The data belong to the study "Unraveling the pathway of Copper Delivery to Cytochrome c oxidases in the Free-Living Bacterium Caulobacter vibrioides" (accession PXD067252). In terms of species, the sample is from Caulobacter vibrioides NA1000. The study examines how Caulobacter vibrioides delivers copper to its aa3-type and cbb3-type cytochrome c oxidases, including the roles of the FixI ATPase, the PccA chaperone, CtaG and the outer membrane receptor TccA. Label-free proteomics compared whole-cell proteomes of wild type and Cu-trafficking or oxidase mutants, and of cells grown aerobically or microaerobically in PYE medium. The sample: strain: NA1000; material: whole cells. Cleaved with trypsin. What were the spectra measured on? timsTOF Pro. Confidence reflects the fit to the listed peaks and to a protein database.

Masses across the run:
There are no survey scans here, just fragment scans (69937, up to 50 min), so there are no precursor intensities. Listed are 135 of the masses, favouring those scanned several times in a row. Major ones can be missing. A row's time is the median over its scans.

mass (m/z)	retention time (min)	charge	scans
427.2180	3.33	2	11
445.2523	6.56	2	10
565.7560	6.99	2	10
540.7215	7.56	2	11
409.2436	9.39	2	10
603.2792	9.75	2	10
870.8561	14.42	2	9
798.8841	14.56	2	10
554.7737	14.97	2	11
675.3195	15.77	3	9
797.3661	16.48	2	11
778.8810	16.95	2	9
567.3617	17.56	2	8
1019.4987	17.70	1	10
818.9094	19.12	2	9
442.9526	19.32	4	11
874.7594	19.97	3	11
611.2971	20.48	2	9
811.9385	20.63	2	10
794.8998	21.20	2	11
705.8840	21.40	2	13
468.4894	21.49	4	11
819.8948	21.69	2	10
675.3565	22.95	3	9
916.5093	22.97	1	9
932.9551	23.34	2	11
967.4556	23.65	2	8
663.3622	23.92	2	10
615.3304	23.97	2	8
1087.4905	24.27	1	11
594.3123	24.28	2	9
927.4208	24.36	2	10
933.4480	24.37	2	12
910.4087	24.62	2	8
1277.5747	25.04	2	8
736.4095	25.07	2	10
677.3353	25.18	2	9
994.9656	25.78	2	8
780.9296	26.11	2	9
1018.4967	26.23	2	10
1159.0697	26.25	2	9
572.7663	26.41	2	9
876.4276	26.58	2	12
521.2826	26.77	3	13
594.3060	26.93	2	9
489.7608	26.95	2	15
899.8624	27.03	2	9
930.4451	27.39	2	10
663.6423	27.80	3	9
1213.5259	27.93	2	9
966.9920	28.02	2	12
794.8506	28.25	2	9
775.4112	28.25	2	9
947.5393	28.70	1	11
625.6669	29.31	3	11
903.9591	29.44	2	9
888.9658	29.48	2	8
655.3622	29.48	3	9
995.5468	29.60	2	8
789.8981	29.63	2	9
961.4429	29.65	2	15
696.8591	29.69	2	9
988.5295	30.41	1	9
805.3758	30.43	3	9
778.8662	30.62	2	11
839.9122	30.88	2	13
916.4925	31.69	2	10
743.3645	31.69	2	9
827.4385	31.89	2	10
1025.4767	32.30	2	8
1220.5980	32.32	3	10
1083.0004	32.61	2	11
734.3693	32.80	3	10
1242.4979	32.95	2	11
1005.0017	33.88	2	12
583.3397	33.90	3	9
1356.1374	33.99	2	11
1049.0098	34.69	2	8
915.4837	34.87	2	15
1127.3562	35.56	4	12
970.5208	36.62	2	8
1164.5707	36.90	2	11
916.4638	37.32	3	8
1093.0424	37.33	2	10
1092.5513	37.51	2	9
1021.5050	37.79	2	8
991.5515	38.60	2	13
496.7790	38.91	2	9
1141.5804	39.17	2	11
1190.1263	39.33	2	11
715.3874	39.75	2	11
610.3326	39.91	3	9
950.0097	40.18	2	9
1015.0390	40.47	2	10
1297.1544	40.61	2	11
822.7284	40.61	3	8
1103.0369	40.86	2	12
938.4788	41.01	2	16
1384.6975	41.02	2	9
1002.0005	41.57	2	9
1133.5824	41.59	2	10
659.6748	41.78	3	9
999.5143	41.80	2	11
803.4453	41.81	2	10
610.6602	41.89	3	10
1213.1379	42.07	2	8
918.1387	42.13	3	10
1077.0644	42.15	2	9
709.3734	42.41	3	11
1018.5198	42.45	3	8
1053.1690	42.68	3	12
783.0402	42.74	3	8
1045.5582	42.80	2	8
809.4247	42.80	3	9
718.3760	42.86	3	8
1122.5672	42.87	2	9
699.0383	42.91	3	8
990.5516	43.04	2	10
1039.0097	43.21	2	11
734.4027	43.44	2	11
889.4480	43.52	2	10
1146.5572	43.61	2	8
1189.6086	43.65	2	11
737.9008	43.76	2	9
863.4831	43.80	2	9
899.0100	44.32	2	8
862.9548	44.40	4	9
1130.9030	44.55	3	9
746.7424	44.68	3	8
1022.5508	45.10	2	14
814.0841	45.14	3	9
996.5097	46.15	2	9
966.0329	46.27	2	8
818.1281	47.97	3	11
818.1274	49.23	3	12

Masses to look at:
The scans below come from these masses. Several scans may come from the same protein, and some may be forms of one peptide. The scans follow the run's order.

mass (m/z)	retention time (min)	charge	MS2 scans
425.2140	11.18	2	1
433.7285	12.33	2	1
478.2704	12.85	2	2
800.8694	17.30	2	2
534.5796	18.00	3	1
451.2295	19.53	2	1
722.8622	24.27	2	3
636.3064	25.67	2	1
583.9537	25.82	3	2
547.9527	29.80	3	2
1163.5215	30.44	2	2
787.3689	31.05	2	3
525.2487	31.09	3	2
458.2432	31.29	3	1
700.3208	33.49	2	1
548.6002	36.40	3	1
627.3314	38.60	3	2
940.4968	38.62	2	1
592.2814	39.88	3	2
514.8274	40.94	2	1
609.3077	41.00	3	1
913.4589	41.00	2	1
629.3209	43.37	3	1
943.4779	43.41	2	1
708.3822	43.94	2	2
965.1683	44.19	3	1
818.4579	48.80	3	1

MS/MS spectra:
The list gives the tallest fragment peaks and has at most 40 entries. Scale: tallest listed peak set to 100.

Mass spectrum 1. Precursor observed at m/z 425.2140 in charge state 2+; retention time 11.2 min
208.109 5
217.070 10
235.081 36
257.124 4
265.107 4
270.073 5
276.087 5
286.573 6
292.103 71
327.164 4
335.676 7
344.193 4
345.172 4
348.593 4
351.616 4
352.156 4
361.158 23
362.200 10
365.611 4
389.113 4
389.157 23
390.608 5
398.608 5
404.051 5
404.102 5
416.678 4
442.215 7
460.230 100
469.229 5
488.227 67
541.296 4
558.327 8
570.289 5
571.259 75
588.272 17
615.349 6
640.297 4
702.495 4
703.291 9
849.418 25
Best match: HN[-17.0265]GPVTNK (0.45)
From: Deoxyguanosinetriphosphate triphosphohydrolase-like protein (CCNA_02087, B8GX62), if the peptide is right
Assigned peaks: b2-H2O (217.070) | b2 (235.081) | b3 (292.103) | y3-H2O (344.193) | y3-NH3 (345.172) | b7²⁺ (352.156) | y3 (362.200) | b4 (389.157) | a5 (460.230) | b5 (488.227) | y5-NH3 (541.296) | y5 (558.327) | b6-H2O (571.259) | y6 (615.349) | precursor (849.418)

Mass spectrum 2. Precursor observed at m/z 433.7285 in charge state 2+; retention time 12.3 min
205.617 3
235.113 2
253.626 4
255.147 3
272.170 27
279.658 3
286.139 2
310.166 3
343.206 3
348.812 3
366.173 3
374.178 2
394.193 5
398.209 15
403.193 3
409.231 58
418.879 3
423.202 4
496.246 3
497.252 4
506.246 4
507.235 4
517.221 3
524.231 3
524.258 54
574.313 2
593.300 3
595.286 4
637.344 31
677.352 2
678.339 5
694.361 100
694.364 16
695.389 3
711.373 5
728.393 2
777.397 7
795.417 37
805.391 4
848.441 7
Best match: ATGLDHPR (0.99)
From: L-sorbosone dehydrogenase (CCNA_00817, A0A0H3C4N5)
Assigned peaks: y4-H2O²⁺ (253.626) | y2-NH3 (255.147) | y2 (272.170) | int GLD (286.139) | y5-H2O²⁺ (310.166) | y7²⁺ (398.209) | y3 (409.231) | int GLDH (423.202) | y4-H2O (506.246) | y4-NH3 (507.235) | y4 (524.258) | b6 (595.286) | y5 (637.344) | y6 (694.364) | y7-H2O (777.397) | y7 (795.417)

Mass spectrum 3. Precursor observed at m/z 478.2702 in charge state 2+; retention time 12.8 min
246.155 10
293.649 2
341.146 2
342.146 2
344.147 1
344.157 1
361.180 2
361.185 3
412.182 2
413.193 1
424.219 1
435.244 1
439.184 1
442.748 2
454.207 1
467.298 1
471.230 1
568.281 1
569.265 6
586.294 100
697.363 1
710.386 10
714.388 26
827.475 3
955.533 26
Best match: AGIKPQDAR (0.99)
From: MAPEG family protein (CCNA_03010, A0A0H3CC08)
Assigned peaks: y2 (246.155) | y5²⁺ (293.649) | int PQD (341.146) | y3-NH3 (344.157) | y3 (361.185) | int PQDA (412.182) | y8²⁺ (442.748) | b5 (467.298) | y4-H2O (471.230) | y5-H2O (568.281) | y5-NH3 (569.265) | y5 (586.294) | y6-NH3 (697.363) | b7 (710.386) | y6 (714.388) | y7 (827.475) | precursor (955.533)

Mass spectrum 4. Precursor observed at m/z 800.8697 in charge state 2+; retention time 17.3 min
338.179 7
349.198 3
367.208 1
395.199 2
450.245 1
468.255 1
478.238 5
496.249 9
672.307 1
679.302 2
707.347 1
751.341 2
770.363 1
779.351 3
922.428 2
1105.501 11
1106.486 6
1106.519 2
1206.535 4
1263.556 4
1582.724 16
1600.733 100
Best match: VGTHTPNGGTPEDYR (0.99)
From: CRP-family transcription regulator (CCNA_01478, A0A0H3C6P7)
Assigned peaks: y2 (338.179) | a4 (367.208) | b4 (395.199) | a5 (468.255) | b5-H2O (478.238) | b5 (496.249) | y12²⁺ (672.307) | y5 (679.302) | b7 (707.347) | y14²⁺ (751.341) | b10 (922.428) | y10 (1105.501) | y11 (1206.535) | b13 (1263.556) | precursor (1600.733)

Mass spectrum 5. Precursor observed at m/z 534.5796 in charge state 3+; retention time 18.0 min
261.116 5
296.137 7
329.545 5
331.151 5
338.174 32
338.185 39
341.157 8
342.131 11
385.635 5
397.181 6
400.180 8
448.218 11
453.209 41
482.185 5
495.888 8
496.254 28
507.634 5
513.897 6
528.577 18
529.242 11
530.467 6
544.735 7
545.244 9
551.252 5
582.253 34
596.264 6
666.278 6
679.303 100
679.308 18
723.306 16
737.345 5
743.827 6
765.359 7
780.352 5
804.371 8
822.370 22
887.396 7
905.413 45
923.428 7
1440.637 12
Compared with scan 4, this peptide measures about 0.99 Da heavier. The peaks in common include that scan's b5, y2 and y5. Shifted by that mass: scan 4's b10 to 923.428.
Best match: VGTHTPN[+0.9840]GGTPEDYR (0.95)
From: CRP-family transcription regulator (CCNA_01478, A0A0H3C6P7)
Assigned peaks: int GTH (296.137) | y5-H2O²⁺ (331.151) | y2 (338.185) | int PED (342.131) | int GTHT (397.181) | y3 (453.209) | b5 (496.254) | precursor-H2O³⁺ (528.577) | y10-H2O²⁺ (544.735) | y4 (582.253) | y5 (679.303) | y13²⁺ (723.306) | b8 (765.359) | y6 (780.352) | b9-H2O (804.371) | b9 (822.370) | b10-H2O (905.413) | b10 (923.428)

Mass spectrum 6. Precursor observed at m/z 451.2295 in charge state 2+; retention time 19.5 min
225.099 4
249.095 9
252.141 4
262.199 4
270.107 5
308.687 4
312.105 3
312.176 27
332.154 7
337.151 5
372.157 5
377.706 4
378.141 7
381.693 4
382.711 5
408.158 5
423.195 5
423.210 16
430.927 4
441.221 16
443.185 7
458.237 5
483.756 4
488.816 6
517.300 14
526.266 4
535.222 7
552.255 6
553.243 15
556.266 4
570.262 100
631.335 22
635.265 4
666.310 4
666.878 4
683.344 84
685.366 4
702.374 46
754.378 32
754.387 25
Best match: FAIEEHR (0.99)
From: Deoxyguanosinetriphosphate triphosphohydrolase-like protein (CCNA_02087, B8GX62)
Assigned peaks: y2 (312.176) | y3-H2O (423.210) | y3 (441.221) | y4-H2O (552.255) | y4-NH3 (553.243) | y4 (570.262) | y5-NH3 (666.310) | y5 (683.344) | y6 (754.387)

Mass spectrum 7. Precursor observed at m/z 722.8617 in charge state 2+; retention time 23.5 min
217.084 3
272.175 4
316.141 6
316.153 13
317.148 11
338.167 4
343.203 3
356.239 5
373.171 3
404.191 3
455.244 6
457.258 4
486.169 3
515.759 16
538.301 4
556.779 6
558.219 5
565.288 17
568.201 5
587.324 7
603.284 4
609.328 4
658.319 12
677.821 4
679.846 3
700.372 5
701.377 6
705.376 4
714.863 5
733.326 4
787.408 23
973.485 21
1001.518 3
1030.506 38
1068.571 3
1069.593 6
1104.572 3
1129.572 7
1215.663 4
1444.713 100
Best match: SEVVGWSNDAKPR (0.99)
From: L-sorbosone dehydrogenase (CCNA_00817, A0A0H3C4N5)
Assigned peaks: b2 (217.084) | y2 (272.175) | b3 (316.153) | y9²⁺ (515.759) | y10-NH3²⁺ (556.779) | y10²⁺ (565.288) | b6 (658.319) | y6 (700.372) | y7 (787.408) | y8 (973.485) | y9 (1030.506) | y10 (1129.572) | precursor (1444.713)

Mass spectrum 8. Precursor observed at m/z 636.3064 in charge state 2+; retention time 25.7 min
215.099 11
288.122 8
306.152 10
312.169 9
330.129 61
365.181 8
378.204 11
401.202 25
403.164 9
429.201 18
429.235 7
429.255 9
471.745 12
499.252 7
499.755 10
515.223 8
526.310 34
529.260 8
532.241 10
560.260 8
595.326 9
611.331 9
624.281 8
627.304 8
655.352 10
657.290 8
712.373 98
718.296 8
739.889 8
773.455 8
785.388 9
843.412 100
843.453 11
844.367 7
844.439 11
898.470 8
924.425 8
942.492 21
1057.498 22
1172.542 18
Best match: VDDVMGETLHR (0.99)
From: Deoxyguanosinetriphosphate triphosphohydrolase-like protein (CCNA_02087, B8GX62)
Assigned peaks: b2 (215.099) | int GET (288.122) | b3 (330.129) | a4 (401.202) | int DVMG (403.164) | b4 (429.201) | y8²⁺ (471.745) | y4 (526.310) | y9²⁺ (529.260) | precursor-H2O²⁺ (627.304) | y5 (655.352) | y6 (712.373) | y7 (843.412) | y8 (942.492) | y9 (1057.498) | y10 (1172.542)

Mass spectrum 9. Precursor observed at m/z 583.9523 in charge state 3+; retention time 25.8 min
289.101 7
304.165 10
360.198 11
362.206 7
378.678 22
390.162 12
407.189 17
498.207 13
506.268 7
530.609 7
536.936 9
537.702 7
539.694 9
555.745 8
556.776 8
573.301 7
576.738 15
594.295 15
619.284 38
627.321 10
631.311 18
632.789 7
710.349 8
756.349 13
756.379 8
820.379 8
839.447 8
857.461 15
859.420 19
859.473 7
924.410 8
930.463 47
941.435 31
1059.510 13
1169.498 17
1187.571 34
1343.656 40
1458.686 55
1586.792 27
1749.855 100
Best match: YKDGVFVGQHGSWNR (0.99)
From: L-sorbosone dehydrogenase (CCNA_00817, A0A0H3C4N5)
Assigned peaks: int GVF (304.165) | y6²⁺ (378.678) | b3-NH3 (390.162) | b3 (407.189) | y10²⁺ (594.295) | y5 (619.284) | b6 (710.349) | y6 (756.349) | y8-NH3 (924.410) | y8 (941.435) | y10 (1187.571) | y12 (1343.656) | y13 (1458.686) | y14 (1586.792)

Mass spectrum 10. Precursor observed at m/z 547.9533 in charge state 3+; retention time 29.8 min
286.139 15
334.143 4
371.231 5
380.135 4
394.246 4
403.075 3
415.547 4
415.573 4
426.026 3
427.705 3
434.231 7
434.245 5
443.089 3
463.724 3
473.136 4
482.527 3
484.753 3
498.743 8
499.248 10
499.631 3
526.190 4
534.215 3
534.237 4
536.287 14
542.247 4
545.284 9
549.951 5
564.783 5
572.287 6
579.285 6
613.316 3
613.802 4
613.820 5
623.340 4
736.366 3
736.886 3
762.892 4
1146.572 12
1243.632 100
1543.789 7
Best match: VADLPGGPLNHHWTK (0.85); alternatively VADLPGGPINHHWTK (0.10)
I/L variants: identical fragment masses.
From: L-sorbosone dehydrogenase (CCNA_00817, A0A0H3C4N5)
Assigned peaks under the best match: b3 (286.139) | y3 (434.245) | b11²⁺ (536.287) | y9²⁺ (545.284) | y10-H2O²⁺ (564.783) | y11-H2O²⁺ (613.316) | y11-NH3²⁺ (613.802) | y11-H2O²⁺ isotope (613.820) | y13²⁺ (736.366) | y14-H2O²⁺ (762.892) | y10 (1146.572) | y11 (1243.632)

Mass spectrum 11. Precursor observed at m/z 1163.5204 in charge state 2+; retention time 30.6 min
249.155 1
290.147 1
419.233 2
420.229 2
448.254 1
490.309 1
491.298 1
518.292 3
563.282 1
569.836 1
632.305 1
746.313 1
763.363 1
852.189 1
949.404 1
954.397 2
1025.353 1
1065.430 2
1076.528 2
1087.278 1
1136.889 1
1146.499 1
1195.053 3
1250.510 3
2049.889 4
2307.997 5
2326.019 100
Best match: LYAAVGSNSNVGEN[+0.9840]GMENEVDR (0.85)
From: L-sorbosone dehydrogenase (CCNA_00817, A0A0H3C4N5)
Assigned peaks: y2 (290.147) | b4 (419.233) | b5 (518.292) | y5 (632.305) | y8 (949.404) | y18²⁺ (954.397) | b11 (1076.528) | y11 (1250.510) | y20 (2049.889) | precursor (2326.019)

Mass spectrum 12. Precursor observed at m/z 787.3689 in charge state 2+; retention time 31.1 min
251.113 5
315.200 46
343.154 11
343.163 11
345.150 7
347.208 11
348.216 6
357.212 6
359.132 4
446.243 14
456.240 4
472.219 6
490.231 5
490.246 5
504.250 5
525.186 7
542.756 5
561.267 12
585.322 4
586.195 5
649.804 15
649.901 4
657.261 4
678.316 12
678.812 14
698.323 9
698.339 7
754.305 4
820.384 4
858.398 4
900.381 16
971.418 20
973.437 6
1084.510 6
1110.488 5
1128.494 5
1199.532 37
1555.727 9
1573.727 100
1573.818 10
Best match: FAGVDLASDHDMPAK (0.99)
From: Phosphohydrolase, MutT/nudix family protein (CCNA_02354, A0A0H3CBV5)
Assigned peaks: y3 (315.200) | int AGVD (343.163) | y4 (446.243) | b5-H2O (472.219) | b5 (490.231) | y10²⁺ (542.756) | y5 (561.267) | y12²⁺ (649.804) | y13²⁺ (678.316) | b13²⁺ (678.812) | y6 (698.323) | b9-H2O (858.398) | y8 (900.381) | y9 (971.418) | y10 (1084.510) | b11-H2O (1110.488) | b11 (1128.494) | y11 (1199.532) | precursor (1573.727)

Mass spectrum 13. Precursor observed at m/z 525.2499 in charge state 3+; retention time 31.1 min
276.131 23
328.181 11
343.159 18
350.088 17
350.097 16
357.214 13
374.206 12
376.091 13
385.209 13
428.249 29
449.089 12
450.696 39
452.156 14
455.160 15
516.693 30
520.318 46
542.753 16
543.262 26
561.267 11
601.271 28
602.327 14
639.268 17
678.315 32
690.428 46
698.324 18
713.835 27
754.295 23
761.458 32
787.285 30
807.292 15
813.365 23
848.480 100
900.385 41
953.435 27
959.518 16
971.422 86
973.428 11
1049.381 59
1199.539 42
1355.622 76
Same neutral mass as scan 12, in a different charge state and at about the same time. The peaks in common include that scan's y5, y6, y8, y9, y10²⁺, y11 and y13²⁺.
Best match: FAGVDLASDHDMPAK (0.99)
From: Phosphohydrolase, MutT/nudix family protein (CCNA_02354, A0A0H3CBV5)
Assigned peaks: b3 (276.131) | int AGVD (343.159) | int GVDL (385.209) | y8²⁺ (450.696) | y10²⁺ (542.753) | y5-H2O (543.262) | y5 (561.267) | y13²⁺ (678.315) | y6 (698.324) | y14²⁺ (713.835) | y7 (813.365) | y8 (900.385) | y9 (971.422) | y11 (1199.539) | y13 (1355.622)

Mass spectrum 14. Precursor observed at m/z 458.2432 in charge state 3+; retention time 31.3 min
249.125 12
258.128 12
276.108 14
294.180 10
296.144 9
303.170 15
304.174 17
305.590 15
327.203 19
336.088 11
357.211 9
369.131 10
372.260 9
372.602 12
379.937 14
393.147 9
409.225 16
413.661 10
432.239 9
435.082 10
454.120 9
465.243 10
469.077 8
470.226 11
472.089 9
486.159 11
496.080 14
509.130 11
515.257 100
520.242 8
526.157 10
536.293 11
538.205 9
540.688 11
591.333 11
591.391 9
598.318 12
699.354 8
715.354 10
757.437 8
Best match: FPGSLDKLPDGAR (0.60)
From: MAPEG family protein (CCNA_03010, A0A0H3CC08), if the peptide is right
Assigned peaks: y5-H2O²⁺ (249.125) | y5²⁺ (258.128) | int LDK (357.211) | y12³⁺ (409.225) | int PGSLD (470.226) | y5 (515.257) | y10²⁺ (536.293) | int PGSLDK (598.318)

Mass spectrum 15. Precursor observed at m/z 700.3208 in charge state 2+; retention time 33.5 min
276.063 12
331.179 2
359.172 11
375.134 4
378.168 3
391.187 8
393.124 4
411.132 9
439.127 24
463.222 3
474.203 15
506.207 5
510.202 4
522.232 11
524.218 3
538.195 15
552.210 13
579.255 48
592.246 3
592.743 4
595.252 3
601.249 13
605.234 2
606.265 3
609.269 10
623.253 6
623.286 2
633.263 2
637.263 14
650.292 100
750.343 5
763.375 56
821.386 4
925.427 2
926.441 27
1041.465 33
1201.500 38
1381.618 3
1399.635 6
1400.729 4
Best match: VVC[+57.0215]DYIAGMTDR (0.99)
From: Deoxyguanosinetriphosphate triphosphohydrolase-like protein (CCNA_02087, B8GX62)
Assigned peaks: int C[+57.0215]D (276.063) | a3 (331.179) | b3 (359.172) | int VC[+57.0215]D (375.134) | y3 (391.187) | int C[+57.0215]DY (439.127) | b4 (474.203) | y4 (522.232) | int VC[+57.0215]DY (538.195) | int C[+57.0215]DYI (552.210) | y5 (579.255) | y10-H2O²⁺ (592.246) | y10-NH3²⁺ (592.743) | y10²⁺ (601.249) | a5 (609.269) | y6-NH3 (633.263) | b5 (637.263) | y6 (650.292) | b6 (750.343) | y7 (763.375) | b7 (821.386) | y8 (926.441) | y9 (1041.465) | y10 (1201.500) | precursor (1399.635)

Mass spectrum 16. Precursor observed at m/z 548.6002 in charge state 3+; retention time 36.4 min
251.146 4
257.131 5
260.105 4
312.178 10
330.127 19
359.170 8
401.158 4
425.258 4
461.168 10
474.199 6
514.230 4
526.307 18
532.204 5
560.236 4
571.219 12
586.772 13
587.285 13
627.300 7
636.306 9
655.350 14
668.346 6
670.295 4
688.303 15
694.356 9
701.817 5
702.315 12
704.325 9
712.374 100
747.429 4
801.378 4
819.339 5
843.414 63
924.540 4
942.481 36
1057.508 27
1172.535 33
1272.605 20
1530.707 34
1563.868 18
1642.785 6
Relative to scan 8, this peptide measures about 372.18 Da heavier. Shared peaks include that scan's y4, y5, y6, y7, y8, y9 and y10. Moved by the same mass: that scan's b2 to 587.285 (b6 here), b3 to 702.315 (b7 here), b4 to 801.378 (b8 here).
Best match: IGAMVDDVMGETLHR (0.99)
From: Deoxyguanosinetriphosphate triphosphohydrolase-like protein (CCNA_02087, B8GX62)
Assigned peaks: int GAM (260.105) | y2 (312.178) | int VDD (330.127) | y3 (425.258) | int MVDD (461.168) | y4 (526.307) | y10²⁺ (586.772) | b6 (587.285) | y11-H2O²⁺ (627.300) | y11²⁺ (636.306) | y5 (655.350) | y6-H2O (694.356) | y12²⁺ (701.817) | b7 (702.315) | y6 (712.374) | b8 (801.378) | y7 (843.414) | y8 (942.481) | y9 (1057.508) | y10 (1172.535) | y14 (1530.707)

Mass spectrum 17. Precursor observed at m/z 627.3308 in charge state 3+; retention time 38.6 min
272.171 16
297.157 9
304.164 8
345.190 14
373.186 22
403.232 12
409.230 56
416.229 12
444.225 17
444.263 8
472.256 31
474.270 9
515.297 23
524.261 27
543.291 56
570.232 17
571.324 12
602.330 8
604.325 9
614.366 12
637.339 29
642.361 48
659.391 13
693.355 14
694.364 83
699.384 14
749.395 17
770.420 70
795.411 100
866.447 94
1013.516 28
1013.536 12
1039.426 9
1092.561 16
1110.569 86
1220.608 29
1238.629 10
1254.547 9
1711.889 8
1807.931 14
Against scan 2, the neutral mass is about 1013.53 Da heavier. The peaks in common include scan 2's y2, y3, y4, y5, y6 and y7.
Best match: APAGFVVQPFATGLDHPR (0.98)
From: L-sorbosone dehydrogenase (CCNA_00817, A0A0H3C4N5)
Assigned peaks: y2 (272.171) | b4 (297.157) | int GFV (304.164) | int QPF (373.186) | int GFVV (403.232) | y3 (409.230) | a5 (416.229) | b5 (444.225) | int VQPF (472.256) | int FVVQ (474.270) | a6 (515.297) | y4 (524.261) | b6 (543.291) | int PAGFVV (571.324) | a7 (614.366) | y5 (637.339) | b7 (642.361) | y6 (694.364) | b8 (770.420) | y7 (795.411) | y8 (866.447) | y9 (1013.516) | y10-H2O (1092.561) | y10 (1110.569) | y11-H2O (1220.608) | y11 (1238.629) | y16 (1711.889)

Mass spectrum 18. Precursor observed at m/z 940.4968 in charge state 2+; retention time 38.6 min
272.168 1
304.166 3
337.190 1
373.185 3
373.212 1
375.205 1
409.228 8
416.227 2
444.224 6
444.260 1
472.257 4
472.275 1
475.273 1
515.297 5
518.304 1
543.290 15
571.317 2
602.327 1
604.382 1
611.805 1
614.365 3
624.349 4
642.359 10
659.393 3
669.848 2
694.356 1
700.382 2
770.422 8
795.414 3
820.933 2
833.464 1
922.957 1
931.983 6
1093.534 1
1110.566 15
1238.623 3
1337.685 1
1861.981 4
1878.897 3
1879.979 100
The same neutral mass as scan 17, in a different charge state and at about the same time. The peaks in common include scan 17's b7, b8, y2, y3, y6, y7, y10 and y11.
Best match: APAGFVVQPFATGLDHPR (0.99)
From: L-sorbosone dehydrogenase (CCNA_00817, A0A0H3C4N5)
Assigned peaks: y2 (272.168) | int GFV (304.166) | int QPF (373.185) | y3 (409.228) | a5 (416.227) | b5 (444.224) | int VQPF (472.257) | a6 (515.297) | b6 (543.290) | a7 (614.365) | b7-H2O (624.349) | b7 (642.359) | y6 (694.356) | b8 (770.422) | y7 (795.414) | y15²⁺ (820.933) | precursor-NH3²⁺ (931.983) | y10-NH3 (1093.534) | y10 (1110.566) | y11 (1238.623) | y12 (1337.685) | precursor (1879.979)

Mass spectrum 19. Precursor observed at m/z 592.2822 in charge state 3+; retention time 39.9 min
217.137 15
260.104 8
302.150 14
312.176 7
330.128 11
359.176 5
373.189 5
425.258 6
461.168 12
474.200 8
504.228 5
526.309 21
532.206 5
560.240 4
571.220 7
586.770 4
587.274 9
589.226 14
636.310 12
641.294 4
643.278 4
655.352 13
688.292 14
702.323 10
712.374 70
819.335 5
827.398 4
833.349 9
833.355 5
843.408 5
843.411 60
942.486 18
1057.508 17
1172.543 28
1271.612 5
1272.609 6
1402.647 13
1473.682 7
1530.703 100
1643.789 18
Relative to scan 16, this peptide measures about 131.05 Da heavier. The peaks in common include scan 16's y6, y7, y8, y9, y10, y10²⁺, y11²⁺ and y14. Moved by the same mass: scan 16's b7 to 833.355 (b8 here).
Best match: MIGAMVDDVMGETLHR (0.99)
From: Deoxyguanosinetriphosphate triphosphohydrolase-like protein (CCNA_02087, B8GX62)
Assigned peaks: a2 (217.137) | int GAM (260.104) | b3 (302.150) | y2 (312.176) | int VDD (330.128) | int GAMV (359.176) | b4 (373.189) | y3 (425.258) | int MVDD (461.168) | b5 (504.228) | y4 (526.309) | y10²⁺ (586.770) | y11²⁺ (636.310) | y5 (655.352) | y6 (712.374) | b8 (833.355) | y7 (843.411) | y8 (942.486) | y9 (1057.508) | y10 (1172.543) | y11 (1271.612) | y11 isotope (1272.609) | y12 (1402.647) | y13 (1473.682) | y14 (1530.703) | y15 (1643.789)

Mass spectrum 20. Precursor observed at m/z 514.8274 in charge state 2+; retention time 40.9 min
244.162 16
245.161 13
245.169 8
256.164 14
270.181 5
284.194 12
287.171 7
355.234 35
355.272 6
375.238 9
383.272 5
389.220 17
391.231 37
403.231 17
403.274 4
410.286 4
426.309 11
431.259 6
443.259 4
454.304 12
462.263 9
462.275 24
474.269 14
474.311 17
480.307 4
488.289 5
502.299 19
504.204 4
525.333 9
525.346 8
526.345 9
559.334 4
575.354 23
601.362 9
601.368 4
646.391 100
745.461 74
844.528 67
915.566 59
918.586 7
Best match: IAVVALAFPK (0.99)
From: Oxidoreductase (CCNA_01178, A0A0H3C6N8)
Assigned peaks: y2 (244.162) | int ALA (256.164) | int AVV (270.181) | b3 (284.194) | int VALA (355.234) | a4 (355.272) | b4 (383.272) | y3 (391.231) | int ALAF (403.231) | a5 (426.309) | b5 (454.304) | y4 (462.275) | y5 (575.354) | y6 (646.391) | y7 (745.461) | y8 (844.528) | y9 (915.566)

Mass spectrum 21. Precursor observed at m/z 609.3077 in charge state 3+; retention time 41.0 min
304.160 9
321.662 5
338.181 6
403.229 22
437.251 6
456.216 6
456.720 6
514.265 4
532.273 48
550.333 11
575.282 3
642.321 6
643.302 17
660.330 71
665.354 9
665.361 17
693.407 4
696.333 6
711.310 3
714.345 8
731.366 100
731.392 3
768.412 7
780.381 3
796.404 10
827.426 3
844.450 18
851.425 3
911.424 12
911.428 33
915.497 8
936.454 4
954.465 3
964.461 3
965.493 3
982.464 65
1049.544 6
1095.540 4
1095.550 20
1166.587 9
Best match: SLHVLDMDALAQEVER (0.99)
From: CRP-family transcription regulator (CCNA_01478, A0A0H3C6P7)
Assigned peaks: y2 (304.160) | y5-H2O²⁺ (321.662) | b3 (338.181) | y3 (403.229) | b4 (437.251) | b8²⁺ (456.216) | b8²⁺ isotope (456.720) | y4-H2O (514.265) | y4 (532.273) | b5 (550.333) | y5-H2O (642.321) | y5-NH3 (643.302) | y5 (660.330) | b6 (665.361) | y6-NH3 (714.345) | y6 (731.366) | b7 (796.404) | y7-NH3 (827.426) | y7 (844.450) | b8 (911.428) | y8 (915.497) | a9 (954.465) | b9-H2O (964.461) | b9 (982.464) | b10 (1095.550) | b11 (1166.587)

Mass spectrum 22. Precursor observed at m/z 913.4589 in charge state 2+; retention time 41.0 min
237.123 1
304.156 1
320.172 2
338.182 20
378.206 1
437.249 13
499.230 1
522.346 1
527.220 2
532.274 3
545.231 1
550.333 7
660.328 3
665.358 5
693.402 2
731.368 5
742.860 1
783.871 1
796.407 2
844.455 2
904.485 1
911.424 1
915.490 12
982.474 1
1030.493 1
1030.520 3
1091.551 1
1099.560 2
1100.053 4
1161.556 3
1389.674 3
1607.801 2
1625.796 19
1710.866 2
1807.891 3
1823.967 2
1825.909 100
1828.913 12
Same neutral mass as scan 21, at another charge and at about the same time. Shared peaks include that scan's b8, b9, y2, y4, y5, y6, y7 and y8.
Best match: SLHVLDMDALAQEVER (0.99)
From: CRP-family transcription regulator (CCNA_01478, A0A0H3C6P7)
Assigned peaks: y2 (304.156) | b3-H2O (320.172) | b3 (338.182) | b4 (437.249) | y4 (532.274) | b5 (550.333) | y5 (660.328) | b6 (665.358) | y6 (731.368) | b7 (796.407) | y7 (844.455) | b8 (911.424) | y8 (915.490) | b9 (982.474) | y9 (1030.520) | y10 (1161.556) | y12 (1389.674) | y14-H2O (1607.801) | y14 (1625.796) | precursor (1825.909)

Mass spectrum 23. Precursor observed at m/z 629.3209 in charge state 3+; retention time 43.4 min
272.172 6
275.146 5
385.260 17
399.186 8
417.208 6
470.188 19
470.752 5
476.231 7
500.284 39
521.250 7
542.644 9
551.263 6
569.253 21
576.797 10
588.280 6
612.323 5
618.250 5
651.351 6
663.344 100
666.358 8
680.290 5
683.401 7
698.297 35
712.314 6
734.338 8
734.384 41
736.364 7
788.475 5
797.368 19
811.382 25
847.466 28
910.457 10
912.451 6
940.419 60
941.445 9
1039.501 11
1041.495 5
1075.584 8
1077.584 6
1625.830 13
Best match: IEPDQEVEVLAYDLPR (0.99)
From: Oxidoreductase (CCNA_01178, A0A0H3C6N8)
Assigned peaks: y2 (272.172) | y3 (385.260) | int EPDQ (470.188) | y4 (500.284) | int PDQEV (569.253) | y5 (663.344) | int PDQEVE (698.297) | b6 (712.314) | y6 (734.384) | b7 (811.382) | y7 (847.466) | b8 (940.419) | b9 (1039.501) | y9 (1075.584) | y14-H2O (1625.830)

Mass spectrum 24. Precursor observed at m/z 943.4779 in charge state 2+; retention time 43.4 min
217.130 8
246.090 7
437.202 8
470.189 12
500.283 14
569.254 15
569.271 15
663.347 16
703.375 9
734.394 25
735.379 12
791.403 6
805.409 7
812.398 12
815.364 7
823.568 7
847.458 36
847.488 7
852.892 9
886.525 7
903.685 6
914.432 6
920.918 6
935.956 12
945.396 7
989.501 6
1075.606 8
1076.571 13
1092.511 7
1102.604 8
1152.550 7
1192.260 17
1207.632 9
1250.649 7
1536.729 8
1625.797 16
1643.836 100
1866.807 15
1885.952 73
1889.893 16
The same neutral mass as scan 23, in a different charge state and at about the same time. Shared peaks include scan 23's y4, y5, y6 and y7.
Best match: IEPDQEVEVLAYDLPR (0.90)
From: Oxidoreductase (CCNA_01178, A0A0H3C6N8)
Assigned peaks: b4-H2O (437.202) | int EPDQ (470.189) | y4 (500.283) | int PDQEV (569.254) | y5 (663.347) | y6 (734.394) | y7 (847.458) | y14-H2O (1625.797) | y14 (1643.836) | precursor (1885.952)

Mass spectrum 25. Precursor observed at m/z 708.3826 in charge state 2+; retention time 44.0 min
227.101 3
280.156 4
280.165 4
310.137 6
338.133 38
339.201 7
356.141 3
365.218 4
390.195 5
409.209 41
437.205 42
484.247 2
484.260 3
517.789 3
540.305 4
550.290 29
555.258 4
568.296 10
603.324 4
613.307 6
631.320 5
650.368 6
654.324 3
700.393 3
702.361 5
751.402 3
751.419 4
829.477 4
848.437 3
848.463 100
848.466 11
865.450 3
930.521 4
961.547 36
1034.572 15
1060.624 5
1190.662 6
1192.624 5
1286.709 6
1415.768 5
Best match: EPEVLPTVWFAK (0.99)
From: Deoxyguanosinetriphosphate triphosphohydrolase-like protein (CCNA_02087, B8GX62)
Assigned peaks: b2 (227.101) | b3-H2O (338.133) | b3 (356.141) | y3 (365.218) | b4-H2O (437.205) | b5-H2O (550.290) | b5 (568.296) | int PTVWF (631.320) | y5 (650.368) | int PTVWFA (702.361) | y6 (751.419) | y7 (848.466) | b8 (865.450) | y8 (961.547) | y9 (1060.624) | y11 (1286.709)

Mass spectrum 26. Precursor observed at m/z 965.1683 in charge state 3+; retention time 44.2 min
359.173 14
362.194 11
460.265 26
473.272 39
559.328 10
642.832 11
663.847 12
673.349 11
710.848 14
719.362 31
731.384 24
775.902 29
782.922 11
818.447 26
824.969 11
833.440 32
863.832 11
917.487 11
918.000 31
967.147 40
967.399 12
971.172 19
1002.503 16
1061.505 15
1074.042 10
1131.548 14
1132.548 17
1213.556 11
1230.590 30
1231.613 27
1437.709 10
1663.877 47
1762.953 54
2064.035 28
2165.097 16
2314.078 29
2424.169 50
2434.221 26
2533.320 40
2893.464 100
Best match: AQGRPVGVTVDNDGALLVADDVGDVVWR (0.90)
From: L-sorbosone dehydrogenase (CCNA_00817, A0A0H3C4N5)
Assigned peaks: y3 (460.265) | y4 (559.328) | y12-NH3²⁺ (663.847) | b15-NH3²⁺ (710.848) | b15²⁺ (719.362) | y6 (731.384) | b16²⁺ (775.902) | b19²⁺ (917.487) | y10 (1131.548) | y10 isotope (1132.548) | y11 (1230.590) | b15 (1437.709) | b17 (1663.877) | b18 (1762.953) | b21 (2064.035) | b25 (2434.221) | b26 (2533.320) | precursor (2893.464)

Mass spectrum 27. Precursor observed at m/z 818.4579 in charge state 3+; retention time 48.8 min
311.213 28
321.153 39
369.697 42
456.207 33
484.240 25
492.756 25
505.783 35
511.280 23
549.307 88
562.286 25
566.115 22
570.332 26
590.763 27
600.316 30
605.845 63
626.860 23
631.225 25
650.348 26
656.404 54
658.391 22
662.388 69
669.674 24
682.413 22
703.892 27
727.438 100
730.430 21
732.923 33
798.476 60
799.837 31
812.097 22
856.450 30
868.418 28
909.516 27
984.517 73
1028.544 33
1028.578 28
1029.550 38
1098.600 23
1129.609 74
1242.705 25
Best match: unidentified
Some peaks fit a peptide that may have been co-isolated: TALQNAASVAGLLITTEAAIVEAPK, charge 3, m/z 818.12; its peaks: y7 (727.438) | y8 (798.476) | b9 (856.450) | b11 (984.517) | y11 (1129.609)

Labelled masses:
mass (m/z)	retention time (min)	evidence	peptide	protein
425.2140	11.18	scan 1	HN[-17.0265]GPVTNK (only a guess)	CCNA_02087, if the peptide is right
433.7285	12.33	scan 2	ATGLDHPR	L-sorbosone dehydrogenase (A0A0H3C4N5)
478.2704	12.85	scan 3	AGIKPQDAR	MAPEG family protein (A0A0H3CC08)
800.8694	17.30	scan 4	VGTHTPNGGTPEDYR	CRP-family transcription regulator (A0A0H3C6P7)
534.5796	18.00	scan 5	VGTHTPN[+0.9840]GGTPEDYR	CRP-family transcription regulator (A0A0H3C6P7)
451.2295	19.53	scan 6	FAIEEHR	CCNA_02087
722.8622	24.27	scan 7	SEVVGWSNDAKPR	L-sorbosone dehydrogenase (A0A0H3C4N5)
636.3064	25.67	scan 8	VDDVMGETLHR	CCNA_02087
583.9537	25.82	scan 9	YKDGVFVGQHGSWNR	L-sorbosone dehydrogenase (A0A0H3C4N5)
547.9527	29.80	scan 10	VADLPGGPLNHHWTK	L-sorbosone dehydrogenase (A0A0H3C4N5)
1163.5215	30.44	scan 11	LYAAVGSNSNVGEN[+0.9840]GMENEVDR	L-sorbosone dehydrogenase (A0A0H3C4N5)
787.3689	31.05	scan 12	FAGVDLASDHDMPAK	Phosphohydrolase, MutT/nudix family protein (A0A0H3CBV5)
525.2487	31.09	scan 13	FAGVDLASDHDMPAK	Phosphohydrolase, MutT/nudix family protein (A0A0H3CBV5)
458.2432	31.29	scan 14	FPGSLDKLPDGAR (uncertain)	MAPEG family protein (A0A0H3CC08), if the peptide is right
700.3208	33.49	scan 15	VVC[+57.0215]DYIAGMTDR	CCNA_02087
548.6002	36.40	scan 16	IGAMVDDVMGETLHR	CCNA_02087
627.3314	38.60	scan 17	APAGFVVQPFATGLDHPR	L-sorbosone dehydrogenase (A0A0H3C4N5)
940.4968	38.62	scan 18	APAGFVVQPFATGLDHPR	L-sorbosone dehydrogenase (A0A0H3C4N5)
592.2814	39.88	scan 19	MIGAMVDDVMGETLHR	CCNA_02087
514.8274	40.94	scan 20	IAVVALAFPK	Oxidoreductase (A0A0H3C6N8)
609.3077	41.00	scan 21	SLHVLDMDALAQEVER	CRP-family transcription regulator (A0A0H3C6P7)
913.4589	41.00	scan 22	SLHVLDMDALAQEVER	CRP-family transcription regulator (A0A0H3C6P7)
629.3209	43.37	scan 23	IEPDQEVEVLAYDLPR	Oxidoreductase (A0A0H3C6N8)
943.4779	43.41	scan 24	IEPDQEVEVLAYDLPR	Oxidoreductase (A0A0H3C6N8)
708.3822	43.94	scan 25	EPEVLPTVWFAK	CCNA_02087
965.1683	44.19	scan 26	AQGRPVGVTVDNDGALLVADDVGDVVWR	L-sorbosone dehydrogenase (A0A0H3C4N5)
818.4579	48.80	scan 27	unassigned	-

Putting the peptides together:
- Scans 2, 7, 9, 10, 11, 17, 18 and 26: 7 peptides of L-sorbosone dehydrogenase (CCNA_00817, A0A0H3C4N5). These scans cover residues 54-84, 195-209, 220-241, 360-374 and 410-437 of its 442 residues.
- Scans 4, 5, 21 and 22: 2 peptides of CRP-family transcription regulator (CCNA_01478, A0A0H3C6P7). These scans cover residues 11-25 and 228-243 of its 248 residues.
- Scans 6, 8, 15, 16, 19 and 25: 6 peptides of Deoxyguanosinetriphosphate triphosphohydrolase-like protein (CCNA_02087, B8GX62). These scans cover residues 261-276, 344-355 and 367-385 of its 394 residues. Scan 1 may belong here too.
- Scans 20, 23 and 24: 2 peptides of Oxidoreductase (CCNA_01178, A0A0H3C6N8). These scans cover residues 60-85 of its 168 residues.